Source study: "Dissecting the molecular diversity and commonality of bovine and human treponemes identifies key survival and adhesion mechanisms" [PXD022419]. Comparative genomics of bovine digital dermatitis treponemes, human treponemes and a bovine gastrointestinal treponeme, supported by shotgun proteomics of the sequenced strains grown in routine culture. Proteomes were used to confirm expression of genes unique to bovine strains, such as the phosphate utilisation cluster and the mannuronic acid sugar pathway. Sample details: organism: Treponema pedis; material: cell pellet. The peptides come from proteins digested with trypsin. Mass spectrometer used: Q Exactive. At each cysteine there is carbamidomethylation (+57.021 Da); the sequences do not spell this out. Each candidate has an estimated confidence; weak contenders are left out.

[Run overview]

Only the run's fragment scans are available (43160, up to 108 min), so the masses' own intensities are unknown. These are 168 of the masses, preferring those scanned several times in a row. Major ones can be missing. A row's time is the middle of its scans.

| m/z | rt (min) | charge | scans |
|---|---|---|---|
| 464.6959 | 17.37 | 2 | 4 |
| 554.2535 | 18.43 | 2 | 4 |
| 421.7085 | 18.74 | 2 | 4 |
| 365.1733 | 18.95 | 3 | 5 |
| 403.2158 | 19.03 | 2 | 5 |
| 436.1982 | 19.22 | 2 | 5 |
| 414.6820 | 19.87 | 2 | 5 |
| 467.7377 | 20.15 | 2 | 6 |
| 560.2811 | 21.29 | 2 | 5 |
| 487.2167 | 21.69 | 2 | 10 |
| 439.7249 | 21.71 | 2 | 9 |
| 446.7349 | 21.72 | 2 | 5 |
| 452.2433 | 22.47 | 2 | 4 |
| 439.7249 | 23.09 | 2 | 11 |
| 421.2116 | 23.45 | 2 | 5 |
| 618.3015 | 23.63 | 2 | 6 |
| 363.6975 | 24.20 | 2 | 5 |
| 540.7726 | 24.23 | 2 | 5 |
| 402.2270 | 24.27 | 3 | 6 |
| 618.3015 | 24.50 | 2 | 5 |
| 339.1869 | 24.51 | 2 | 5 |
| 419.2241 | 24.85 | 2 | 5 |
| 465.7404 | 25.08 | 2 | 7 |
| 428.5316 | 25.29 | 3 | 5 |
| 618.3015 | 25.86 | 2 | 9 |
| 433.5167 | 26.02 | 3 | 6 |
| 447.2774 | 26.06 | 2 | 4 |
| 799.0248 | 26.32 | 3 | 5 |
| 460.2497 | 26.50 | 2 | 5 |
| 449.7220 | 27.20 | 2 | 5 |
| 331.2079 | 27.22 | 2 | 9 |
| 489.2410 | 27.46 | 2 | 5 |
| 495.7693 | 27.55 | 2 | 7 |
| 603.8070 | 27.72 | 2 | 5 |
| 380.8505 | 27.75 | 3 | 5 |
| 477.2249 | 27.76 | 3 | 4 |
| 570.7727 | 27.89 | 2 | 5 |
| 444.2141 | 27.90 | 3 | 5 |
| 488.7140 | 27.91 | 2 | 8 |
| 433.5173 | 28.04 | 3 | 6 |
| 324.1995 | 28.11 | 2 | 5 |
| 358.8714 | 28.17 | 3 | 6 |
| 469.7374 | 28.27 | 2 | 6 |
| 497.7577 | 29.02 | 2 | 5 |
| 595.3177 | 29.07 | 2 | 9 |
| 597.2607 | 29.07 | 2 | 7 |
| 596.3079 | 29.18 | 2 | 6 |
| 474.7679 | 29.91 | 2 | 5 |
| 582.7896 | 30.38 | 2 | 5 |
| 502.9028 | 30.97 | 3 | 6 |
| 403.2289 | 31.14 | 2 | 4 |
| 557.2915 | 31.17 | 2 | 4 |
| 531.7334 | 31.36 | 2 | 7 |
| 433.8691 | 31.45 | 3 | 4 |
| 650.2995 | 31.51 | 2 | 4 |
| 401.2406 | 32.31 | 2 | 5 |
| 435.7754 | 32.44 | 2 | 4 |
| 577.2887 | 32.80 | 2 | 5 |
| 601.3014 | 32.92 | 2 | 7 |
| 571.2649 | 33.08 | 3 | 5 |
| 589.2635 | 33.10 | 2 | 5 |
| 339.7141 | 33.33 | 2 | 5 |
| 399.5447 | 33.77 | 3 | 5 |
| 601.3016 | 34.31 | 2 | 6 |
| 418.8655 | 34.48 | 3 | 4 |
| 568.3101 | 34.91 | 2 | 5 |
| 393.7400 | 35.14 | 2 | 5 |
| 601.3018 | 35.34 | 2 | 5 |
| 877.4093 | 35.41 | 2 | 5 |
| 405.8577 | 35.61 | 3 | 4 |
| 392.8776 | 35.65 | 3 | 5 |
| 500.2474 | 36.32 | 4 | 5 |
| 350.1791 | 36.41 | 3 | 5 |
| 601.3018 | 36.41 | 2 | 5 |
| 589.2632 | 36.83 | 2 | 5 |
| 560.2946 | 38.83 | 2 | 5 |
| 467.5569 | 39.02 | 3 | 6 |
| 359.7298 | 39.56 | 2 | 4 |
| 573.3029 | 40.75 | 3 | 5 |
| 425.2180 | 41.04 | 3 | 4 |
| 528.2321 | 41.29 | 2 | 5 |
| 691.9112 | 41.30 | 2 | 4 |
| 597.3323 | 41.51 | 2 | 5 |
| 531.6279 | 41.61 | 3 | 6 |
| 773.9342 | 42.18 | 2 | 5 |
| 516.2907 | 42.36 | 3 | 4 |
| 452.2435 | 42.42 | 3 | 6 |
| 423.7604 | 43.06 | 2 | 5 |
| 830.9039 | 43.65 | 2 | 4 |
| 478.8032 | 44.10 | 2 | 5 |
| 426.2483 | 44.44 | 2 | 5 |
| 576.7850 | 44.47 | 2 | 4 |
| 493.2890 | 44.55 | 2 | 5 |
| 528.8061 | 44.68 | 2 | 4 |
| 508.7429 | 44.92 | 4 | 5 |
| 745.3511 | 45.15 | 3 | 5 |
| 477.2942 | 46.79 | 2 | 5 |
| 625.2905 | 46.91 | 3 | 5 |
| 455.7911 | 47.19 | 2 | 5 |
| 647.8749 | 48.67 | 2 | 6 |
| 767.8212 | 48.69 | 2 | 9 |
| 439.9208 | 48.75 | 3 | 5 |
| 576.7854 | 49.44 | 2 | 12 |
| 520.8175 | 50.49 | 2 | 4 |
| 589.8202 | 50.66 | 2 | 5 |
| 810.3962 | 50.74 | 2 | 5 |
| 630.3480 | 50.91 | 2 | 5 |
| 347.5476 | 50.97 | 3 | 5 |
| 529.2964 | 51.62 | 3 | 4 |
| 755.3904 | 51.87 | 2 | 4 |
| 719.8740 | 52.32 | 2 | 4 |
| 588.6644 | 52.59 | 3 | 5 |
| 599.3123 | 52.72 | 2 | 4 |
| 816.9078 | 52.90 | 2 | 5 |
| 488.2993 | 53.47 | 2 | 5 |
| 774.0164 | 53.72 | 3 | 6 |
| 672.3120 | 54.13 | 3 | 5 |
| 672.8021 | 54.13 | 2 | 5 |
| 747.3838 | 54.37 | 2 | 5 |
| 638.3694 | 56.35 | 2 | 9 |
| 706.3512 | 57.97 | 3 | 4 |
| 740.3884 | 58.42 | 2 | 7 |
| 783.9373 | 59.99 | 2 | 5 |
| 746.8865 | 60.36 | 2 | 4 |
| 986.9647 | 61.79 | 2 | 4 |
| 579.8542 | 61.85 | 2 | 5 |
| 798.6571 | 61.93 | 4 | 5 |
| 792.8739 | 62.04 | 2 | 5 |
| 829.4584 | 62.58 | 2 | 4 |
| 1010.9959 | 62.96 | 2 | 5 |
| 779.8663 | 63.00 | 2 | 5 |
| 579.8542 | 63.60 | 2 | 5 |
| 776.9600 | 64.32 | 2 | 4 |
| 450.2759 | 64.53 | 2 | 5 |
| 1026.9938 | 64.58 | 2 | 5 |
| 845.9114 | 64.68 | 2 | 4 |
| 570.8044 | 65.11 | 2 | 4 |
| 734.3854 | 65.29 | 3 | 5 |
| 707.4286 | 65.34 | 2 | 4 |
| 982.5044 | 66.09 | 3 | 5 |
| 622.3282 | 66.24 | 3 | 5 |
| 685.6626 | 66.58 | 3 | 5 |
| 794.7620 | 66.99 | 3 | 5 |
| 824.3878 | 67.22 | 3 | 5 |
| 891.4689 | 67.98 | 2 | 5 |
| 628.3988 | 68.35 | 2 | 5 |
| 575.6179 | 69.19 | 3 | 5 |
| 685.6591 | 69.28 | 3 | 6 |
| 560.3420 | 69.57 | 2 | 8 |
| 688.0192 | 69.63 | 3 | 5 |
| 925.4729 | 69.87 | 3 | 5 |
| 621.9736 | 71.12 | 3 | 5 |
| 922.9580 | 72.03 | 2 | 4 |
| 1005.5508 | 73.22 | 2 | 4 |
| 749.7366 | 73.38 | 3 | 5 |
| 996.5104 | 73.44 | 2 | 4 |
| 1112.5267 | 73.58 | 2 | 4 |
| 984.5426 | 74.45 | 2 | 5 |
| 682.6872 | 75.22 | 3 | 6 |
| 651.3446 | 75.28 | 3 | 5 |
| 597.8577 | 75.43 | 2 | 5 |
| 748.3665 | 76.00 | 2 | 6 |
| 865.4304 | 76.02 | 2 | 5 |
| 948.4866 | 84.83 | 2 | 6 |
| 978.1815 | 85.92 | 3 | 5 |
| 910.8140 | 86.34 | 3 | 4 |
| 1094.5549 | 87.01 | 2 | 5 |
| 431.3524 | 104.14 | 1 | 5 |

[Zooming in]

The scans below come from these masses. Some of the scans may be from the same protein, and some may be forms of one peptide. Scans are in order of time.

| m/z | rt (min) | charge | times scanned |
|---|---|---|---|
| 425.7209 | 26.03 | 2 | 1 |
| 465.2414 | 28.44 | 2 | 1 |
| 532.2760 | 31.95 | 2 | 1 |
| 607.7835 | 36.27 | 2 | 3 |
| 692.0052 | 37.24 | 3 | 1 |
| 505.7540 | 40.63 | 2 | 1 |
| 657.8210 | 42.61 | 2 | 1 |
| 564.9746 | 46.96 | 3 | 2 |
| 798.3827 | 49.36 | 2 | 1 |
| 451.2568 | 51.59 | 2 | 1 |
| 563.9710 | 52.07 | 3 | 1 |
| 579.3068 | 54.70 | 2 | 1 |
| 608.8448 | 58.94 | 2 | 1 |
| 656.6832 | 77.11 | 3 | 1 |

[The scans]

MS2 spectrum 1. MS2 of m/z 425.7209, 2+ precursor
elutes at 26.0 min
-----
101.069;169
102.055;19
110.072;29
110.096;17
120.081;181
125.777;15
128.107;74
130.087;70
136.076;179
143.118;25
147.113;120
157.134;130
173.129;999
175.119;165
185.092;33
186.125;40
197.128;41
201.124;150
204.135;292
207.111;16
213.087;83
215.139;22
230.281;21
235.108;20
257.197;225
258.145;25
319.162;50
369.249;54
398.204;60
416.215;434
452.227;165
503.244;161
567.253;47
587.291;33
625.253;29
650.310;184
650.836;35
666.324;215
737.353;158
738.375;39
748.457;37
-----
Ion assignments: y1 147.113; y2 204.135; y3 319.162; y4 416.215; y5 503.244; y6 650.310; y7 737.353; b2 201.124; y1-NH3 130.087; y2-H2O 186.125; y4-H2O 398.204; a2 173.129; internal SP 185.092; internal SF-CO 207.111; internal PD 213.087; internal SF 235.108; Imm-F 120.081
Sequences that fit: {"ISFSPDGK": "near certain, 99%"}
Source protein: Uncharacterized protein (HNP76_000899, A0A7W8G826, Treponema ruminis)

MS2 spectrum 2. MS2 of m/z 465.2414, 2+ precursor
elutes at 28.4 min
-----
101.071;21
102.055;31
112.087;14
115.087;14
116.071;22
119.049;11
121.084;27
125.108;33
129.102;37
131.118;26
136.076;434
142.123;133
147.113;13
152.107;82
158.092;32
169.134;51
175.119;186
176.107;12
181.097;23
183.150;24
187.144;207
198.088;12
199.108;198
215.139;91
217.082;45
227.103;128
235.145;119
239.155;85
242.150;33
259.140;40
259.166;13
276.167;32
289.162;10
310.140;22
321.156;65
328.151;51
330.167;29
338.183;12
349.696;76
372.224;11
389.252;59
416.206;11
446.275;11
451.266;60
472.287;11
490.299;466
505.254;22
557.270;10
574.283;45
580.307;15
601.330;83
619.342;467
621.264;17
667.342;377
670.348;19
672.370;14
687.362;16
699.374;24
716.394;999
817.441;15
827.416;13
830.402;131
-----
Ion assignments: y1 175.119; y2 338.183; y3 451.266; y4 580.307; y5 667.342; y6 830.402; y1-NH3 158.092; y2-NH3 321.156; b5-H2O 574.283; a2 235.145; internal SEI 330.167; Imm-E 102.055; Imm-R-NH3 112.087; Imm-Y 136.076
Sequences that fit: {"VYSEIYR": "likely, 75%", "VYSELYR": "long shot, 25%"}
I/L variants: identical fragment masses.
Source protein: Arsenite methyltransferase (TPE_0353, S6A7X6, Treponema pedis)

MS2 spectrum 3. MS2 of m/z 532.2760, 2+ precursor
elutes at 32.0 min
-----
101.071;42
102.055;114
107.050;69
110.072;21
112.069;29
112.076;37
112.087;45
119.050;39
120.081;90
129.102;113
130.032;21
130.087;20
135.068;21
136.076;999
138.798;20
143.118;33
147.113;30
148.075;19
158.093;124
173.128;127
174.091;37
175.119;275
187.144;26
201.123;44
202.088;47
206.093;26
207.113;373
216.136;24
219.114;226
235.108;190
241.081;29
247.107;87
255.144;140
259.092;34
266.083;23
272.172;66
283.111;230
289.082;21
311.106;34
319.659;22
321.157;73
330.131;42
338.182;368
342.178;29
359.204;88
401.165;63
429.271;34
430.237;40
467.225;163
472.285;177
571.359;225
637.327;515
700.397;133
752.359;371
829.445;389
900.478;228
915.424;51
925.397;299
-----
Ion assignments: y1 175.119; y2 272.172; y3 359.204; y4 472.285; y5 571.359; y6 700.397; y7 829.445; y8 900.478; b2 235.108; y1-NH3 158.093; y2-NH3 255.144; y3-NH3 342.178; a2 207.113; internal LS-CO 173.128; internal LS 201.123; internal EE-H2O 241.081; internal EE 259.092; internal AEE 330.131; Imm-E 102.055; Imm-R-NH3 112.087; Imm-Y 136.076
Sequences that fit: {"YAEEVLSPR": "near certain, 99%"}
Source protein: Lipoprotein (TPE_2465, S6A946, Treponema pedis)
Looks chimeric with: M[+15.9949]YDGIEYR, 2+, precursor 531.73. Ions: b2 311.106; y2 338.182; y3 467.225; y5 637.327; y6 752.359; y7 915.424

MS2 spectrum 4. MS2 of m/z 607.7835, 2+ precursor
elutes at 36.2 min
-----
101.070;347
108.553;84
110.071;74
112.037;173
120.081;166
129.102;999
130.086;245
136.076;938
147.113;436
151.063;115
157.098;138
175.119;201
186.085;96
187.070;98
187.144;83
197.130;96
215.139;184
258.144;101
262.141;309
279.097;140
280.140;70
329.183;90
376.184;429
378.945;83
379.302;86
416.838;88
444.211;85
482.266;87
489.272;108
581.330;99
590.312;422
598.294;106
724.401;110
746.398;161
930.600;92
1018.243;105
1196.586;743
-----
Ion assignments: nothing assigned
Sequences that fit: no peptide assigned

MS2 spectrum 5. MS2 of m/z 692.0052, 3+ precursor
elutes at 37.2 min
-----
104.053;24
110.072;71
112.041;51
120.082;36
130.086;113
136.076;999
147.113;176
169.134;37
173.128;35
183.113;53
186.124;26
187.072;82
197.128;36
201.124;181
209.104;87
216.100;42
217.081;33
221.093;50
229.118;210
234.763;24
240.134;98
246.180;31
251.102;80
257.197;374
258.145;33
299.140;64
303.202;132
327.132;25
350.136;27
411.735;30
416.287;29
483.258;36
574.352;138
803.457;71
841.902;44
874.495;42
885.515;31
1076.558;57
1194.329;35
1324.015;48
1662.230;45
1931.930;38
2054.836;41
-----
Ion assignments: y1 147.113; y2 246.180; y3 303.202; y4 416.287; y6 574.352; y8 803.457; y9 874.495; y11 1076.558; y16²⁺ 841.902; b2 229.118; y1-NH3 130.086; a2 201.124; internal GE 187.072; internal YG 221.093; internal EK-H2O 240.134; internal EK 258.145; internal YY-CO 299.140; internal YY 327.132; internal YGE 350.136; Imm-Y 136.076
Sequences that fit: {"IDYYGEEKDSATQASLGVK": "near certain, 99%"}
Source protein: Lipoprotein (TPE_1209, S6A8E8, Treponema pedis)

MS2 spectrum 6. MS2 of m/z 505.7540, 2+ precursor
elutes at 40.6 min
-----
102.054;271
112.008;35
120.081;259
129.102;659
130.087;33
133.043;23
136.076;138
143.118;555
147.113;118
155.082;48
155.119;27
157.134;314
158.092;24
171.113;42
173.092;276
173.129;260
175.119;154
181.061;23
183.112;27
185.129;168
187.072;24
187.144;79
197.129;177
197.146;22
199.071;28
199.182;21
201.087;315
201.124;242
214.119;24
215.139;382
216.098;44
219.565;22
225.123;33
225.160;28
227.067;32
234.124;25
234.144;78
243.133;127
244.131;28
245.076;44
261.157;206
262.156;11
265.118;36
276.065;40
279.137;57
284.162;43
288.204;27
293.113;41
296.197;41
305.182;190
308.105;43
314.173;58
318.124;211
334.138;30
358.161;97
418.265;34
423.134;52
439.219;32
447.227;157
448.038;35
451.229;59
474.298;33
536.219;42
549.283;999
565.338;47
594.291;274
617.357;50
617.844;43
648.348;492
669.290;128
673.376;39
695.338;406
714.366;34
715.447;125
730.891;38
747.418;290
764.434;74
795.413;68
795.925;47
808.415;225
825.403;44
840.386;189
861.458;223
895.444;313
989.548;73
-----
Ion assignments: y1 147.113; y2 234.144; y3 305.182; y4 418.265; y5 565.338; y7 840.386; b2 171.113; y1-H2O 129.102; y1-NH3 130.087; y4-NH3²⁺ 201.124; a2 143.118; Imm-F 120.081; Imm-C(cam) 133.043
Sequences that fit: {"GLDCFIASK": "near certain, 99%"}
Source protein: Arsenite methyltransferase (TPE_0353, S6A7X6, Treponema pedis)
Looks chimeric with: IAEIEDLKDKNVVTICR, 4+, precursor 504.78. Ions: y1 175.119; b2 185.129; b3 314.173; y4 549.283; y5 648.348; y6 747.418; y7 861.458; y8 989.548

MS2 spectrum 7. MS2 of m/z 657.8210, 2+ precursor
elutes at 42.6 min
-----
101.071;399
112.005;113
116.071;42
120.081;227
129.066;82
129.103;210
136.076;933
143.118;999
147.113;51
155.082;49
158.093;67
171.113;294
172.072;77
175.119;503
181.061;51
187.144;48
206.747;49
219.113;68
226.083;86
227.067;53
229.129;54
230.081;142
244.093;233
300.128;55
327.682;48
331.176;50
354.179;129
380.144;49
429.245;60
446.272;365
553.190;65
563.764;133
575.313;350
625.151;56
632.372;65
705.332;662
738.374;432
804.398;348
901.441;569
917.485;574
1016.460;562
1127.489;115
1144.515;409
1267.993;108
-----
Ion assignments: y1 175.119; y4 446.272; y5 575.313; y6 738.374; y7 901.441; y8 1016.460; y9 1144.515; b2 171.113; y1-NH3 158.093; y2-NH3 229.129; y4-NH3 429.245; y9-NH3 1127.489; y9-H2O²⁺ 563.764; a2 143.118; internal QD 244.093; internal YES 380.144; Imm-Q 101.071; Imm-Y 136.076
Sequences that fit: {"AVQDYYESLAR": "near certain, 99%"}
Source protein: Arsenite methyltransferase (TPE_0353, S6A7X6, Treponema pedis)
Looks chimeric with: GANGVIVPGGFGDR, 2+, precursor 658.34. Ions: b2 129.066; b4 300.128; y7 705.332; y8 804.398; y9 917.485

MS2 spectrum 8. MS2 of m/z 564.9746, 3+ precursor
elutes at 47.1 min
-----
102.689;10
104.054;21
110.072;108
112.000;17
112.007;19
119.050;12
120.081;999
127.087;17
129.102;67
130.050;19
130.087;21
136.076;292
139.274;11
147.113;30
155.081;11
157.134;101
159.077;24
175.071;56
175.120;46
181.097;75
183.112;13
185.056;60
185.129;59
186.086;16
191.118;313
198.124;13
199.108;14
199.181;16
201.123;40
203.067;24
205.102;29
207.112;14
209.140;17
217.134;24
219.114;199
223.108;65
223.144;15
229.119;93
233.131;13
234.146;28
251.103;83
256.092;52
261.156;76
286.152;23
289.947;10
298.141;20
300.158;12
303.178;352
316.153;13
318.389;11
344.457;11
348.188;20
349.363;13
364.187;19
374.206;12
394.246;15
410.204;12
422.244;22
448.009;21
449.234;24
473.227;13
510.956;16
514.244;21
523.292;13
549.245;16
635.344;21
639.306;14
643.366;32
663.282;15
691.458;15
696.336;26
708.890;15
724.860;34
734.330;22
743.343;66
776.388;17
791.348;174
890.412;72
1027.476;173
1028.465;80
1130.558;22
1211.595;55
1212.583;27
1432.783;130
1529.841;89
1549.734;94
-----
Ion assignments: y1 147.113; y2 234.146; y3 348.188; y4 449.234; y6 635.344; y12²⁺ 643.366; y13 1432.783; y14 1529.841; y1-H2O 129.102; y1-NH3 130.087; y8-H2O²⁺ 422.244; a2 233.131; Imm-F 120.081; Imm-Y 136.076
Sequences that fit: {"YPFNRPGLLSVTNSK": "near certain, 99%"}
Source protein: Lipoprotein (TPE_1209, S6A8E8, Treponema pedis)

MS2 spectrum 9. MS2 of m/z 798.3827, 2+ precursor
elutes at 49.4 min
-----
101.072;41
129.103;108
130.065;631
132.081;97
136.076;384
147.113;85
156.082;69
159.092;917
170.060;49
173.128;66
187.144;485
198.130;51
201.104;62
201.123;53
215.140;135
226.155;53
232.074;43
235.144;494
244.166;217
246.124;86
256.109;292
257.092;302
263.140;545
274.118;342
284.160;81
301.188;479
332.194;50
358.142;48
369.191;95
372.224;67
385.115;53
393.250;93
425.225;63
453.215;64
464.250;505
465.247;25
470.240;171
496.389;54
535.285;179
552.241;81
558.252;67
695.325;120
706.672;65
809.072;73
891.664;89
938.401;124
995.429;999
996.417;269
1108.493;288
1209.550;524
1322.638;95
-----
Ion assignments: y1 147.113; y2 244.166; y3 301.188; y4 464.250; y5 535.285; y6 695.325; y8 938.401; y9 995.429; y10 1108.493; y11 1209.550; y12 1322.638; b2 274.118; y1-H2O 129.103; y2-H2O 226.155; y3-NH3 284.160; b2-H2O 256.109; b3-H2O 369.191; b4-H2O 470.240; a2 246.124; internal SI-CO 173.128; internal IT-CO 187.144; internal SI 201.123; internal IT 215.140; internal CA 232.074; Imm-Y 136.076; Imm-W 159.092
Sequences that fit: {"WSITIGENCAYGPK": "near certain, 99%"}
Source protein: Lipoprotein (TPE_2465, S6A946, Treponema pedis)

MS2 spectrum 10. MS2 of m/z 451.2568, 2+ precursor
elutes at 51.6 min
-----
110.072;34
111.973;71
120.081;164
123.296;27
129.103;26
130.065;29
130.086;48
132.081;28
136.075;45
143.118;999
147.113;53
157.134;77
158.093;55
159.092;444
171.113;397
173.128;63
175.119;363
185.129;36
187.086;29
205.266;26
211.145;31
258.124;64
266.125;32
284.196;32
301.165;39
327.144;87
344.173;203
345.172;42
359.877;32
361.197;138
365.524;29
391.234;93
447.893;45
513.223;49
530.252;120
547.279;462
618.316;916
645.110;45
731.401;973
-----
Ion assignments: y1 175.119; y2 361.197; y3 547.279; y4 618.316; y5 731.401; b2 171.113; b3 284.196; y1-NH3 158.093; y2-NH3 344.173; y3-NH3 530.252; a2 143.118; internal IA-CO 157.134; internal IA 185.129; internal AW 258.124; Imm-W 159.092
Sequences that fit: {"AVIAWWR": "near certain, 99%"}
Source protein: Lipoprotein (TPE_1209, S6A8E8, Treponema pedis)

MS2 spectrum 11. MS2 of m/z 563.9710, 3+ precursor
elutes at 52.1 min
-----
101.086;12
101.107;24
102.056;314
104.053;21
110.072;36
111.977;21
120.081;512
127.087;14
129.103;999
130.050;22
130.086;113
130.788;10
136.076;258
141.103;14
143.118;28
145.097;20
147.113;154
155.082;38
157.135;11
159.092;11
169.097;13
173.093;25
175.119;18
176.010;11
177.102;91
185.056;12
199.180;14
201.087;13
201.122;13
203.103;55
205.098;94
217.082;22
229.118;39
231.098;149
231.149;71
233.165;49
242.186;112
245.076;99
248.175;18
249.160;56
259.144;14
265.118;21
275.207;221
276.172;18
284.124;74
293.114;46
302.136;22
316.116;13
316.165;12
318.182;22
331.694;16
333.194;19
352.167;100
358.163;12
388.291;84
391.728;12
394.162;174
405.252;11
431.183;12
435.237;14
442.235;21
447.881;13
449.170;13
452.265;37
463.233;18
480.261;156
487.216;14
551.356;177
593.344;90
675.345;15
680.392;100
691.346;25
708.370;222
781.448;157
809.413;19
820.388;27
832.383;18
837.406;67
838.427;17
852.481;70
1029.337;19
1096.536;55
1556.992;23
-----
Ion assignments: nothing assigned
Sequences that fit: none found
A peptide near this m/z would explain some peaks: KFGFIDEATEYLKK, 3+, precursor 563.64. Ions: y1 147.113; y2 275.207; b2 276.172; b3 333.194; y3 388.291; b4 480.261; y4 551.356; b5 593.344; b6 708.370; y6 781.448; y7 852.481

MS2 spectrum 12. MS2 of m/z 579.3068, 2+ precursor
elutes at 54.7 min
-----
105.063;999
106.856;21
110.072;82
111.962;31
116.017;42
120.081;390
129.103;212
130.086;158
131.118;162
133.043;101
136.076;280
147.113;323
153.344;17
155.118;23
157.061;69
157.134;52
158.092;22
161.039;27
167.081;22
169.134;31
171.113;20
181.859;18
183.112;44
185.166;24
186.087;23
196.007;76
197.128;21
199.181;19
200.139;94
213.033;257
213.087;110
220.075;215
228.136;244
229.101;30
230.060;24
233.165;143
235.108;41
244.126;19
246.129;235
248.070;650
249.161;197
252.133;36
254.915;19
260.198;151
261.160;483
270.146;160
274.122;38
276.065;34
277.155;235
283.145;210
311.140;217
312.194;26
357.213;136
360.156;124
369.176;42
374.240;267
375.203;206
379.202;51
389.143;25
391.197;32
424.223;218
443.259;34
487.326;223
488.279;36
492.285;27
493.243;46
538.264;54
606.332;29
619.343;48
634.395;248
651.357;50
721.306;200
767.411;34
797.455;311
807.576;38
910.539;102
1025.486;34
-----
Ion assignments: y1 147.113; y2 260.198; y3 374.240; y4 487.326; y5 634.395; y6 797.455; y7 910.539; b2 248.070; y1-H2O 129.103; y1-NH3 130.086; y3-NH3 357.213; b2-H2O 230.060; a2 220.075; internal FLN 375.203; internal LYF 424.223; internal YFLN 538.264; Imm-F 120.081; Imm-C(cam) 133.043; Imm-Y 136.076
Sequences that fit: {"SCLYFLNLK": "near certain, 99%"}
Source protein: Lipoprotein (TPE_1209, S6A8E8, Treponema pedis)

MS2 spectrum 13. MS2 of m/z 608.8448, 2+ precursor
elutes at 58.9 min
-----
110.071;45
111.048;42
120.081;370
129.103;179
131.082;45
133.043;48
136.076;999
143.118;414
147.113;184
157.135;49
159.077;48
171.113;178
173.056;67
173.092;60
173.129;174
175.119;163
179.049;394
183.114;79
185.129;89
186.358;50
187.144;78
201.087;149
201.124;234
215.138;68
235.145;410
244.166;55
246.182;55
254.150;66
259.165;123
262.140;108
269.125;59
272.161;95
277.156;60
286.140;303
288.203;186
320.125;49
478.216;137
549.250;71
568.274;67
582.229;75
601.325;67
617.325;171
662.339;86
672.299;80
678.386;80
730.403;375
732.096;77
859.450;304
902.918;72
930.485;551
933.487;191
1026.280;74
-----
Ion assignments: y1 147.113; y2 262.140; y4 478.216; y5 549.250; y6 662.339; y9 933.487; b2 171.113; y1-H2O 129.103; a2 143.118
Sequences that fit: {"GIISALLASEDK": "near certain, 99%"}
Source protein: Lipoprotein (TPE_1209, S6A8E8, Treponema pedis)
Looks chimeric with: DGLAELAEEIR, 2+, precursor 608.32. Ions: b2 173.056; y1 175.119; b3 286.140; y2 288.203; y5 617.325; y7 859.450; y8 930.485

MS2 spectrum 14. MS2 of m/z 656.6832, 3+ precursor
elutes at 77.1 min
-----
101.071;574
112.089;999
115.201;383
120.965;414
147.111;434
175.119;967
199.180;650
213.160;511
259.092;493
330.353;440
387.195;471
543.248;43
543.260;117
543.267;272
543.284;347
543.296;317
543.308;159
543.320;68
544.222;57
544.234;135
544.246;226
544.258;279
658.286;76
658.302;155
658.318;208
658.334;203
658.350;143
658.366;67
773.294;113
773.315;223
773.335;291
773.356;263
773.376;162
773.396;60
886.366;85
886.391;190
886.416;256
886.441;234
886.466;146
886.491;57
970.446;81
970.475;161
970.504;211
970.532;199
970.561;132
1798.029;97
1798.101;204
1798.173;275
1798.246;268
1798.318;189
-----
Ion assignments: y1 175.119; y3 387.195; y5 543.284; y6 658.318; y7 773.335; y8 886.416; b5 544.258; Imm-Q 101.071
Sequences that fit: {"TAEEIIAQLLIDDGVPDR": "very likely, 90%"}
Source protein: Lipoprotein (TPE_2465, S6A946, Treponema pedis)

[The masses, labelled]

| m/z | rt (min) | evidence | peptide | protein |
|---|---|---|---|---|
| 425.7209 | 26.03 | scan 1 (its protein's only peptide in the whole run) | ISFSPDGK | Uncharacterized protein (A0A7W8G826) (rests on one peptide) |
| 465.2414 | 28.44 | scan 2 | VYSEIYR (I or L uncertain) | Arsenite methyltransferase (S6A7X6) |
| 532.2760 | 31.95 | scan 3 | YAEEVLSPR | Lipoprotein (S6A946) |
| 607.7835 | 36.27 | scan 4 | unknown | - |
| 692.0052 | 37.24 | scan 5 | IDYYGEEKDSATQASLGVK | Lipoprotein (S6A8E8) |
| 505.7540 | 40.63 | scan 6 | GLDCFIASK | Arsenite methyltransferase (S6A7X6) |
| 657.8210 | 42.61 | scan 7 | AVQDYYESLAR | Arsenite methyltransferase (S6A7X6) |
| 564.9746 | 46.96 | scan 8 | YPFNRPGLLSVTNSK | Lipoprotein (S6A8E8) |
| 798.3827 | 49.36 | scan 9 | WSITIGENCAYGPK | Lipoprotein (S6A946) |
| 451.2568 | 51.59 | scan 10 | AVIAWWR | Lipoprotein (S6A8E8) |
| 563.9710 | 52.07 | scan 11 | unknown | - |
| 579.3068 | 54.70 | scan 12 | SCLYFLNLK | Lipoprotein (S6A8E8) |
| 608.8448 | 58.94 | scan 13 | GIISALLASEDK | Lipoprotein (S6A8E8) |
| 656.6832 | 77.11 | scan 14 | TAEEIIAQLLIDDGVPDR | Lipoprotein (S6A946) |

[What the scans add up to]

- Scans 2, 6 and 7: 3 peptides of Arsenite methyltransferase (TPE_0353, S6A7X6, Treponema pedis). These scans cover residues 25-35, 94-102 and 170-176 of its 208 residues.
- Scans 3, 9 and 14: 3 peptides of Lipoprotein (TPE_2465, S6A946, Treponema pedis). These scans cover residues 63-71 and 156-187 of its 228 residues.
- Scans 5, 8, 10, 12 and 13: 5 peptides of Lipoprotein (TPE_1209, S6A8E8, Treponema pedis). These scans cover residues 145-159, 285-303, 307-315 and 401-419 of its 428 residues.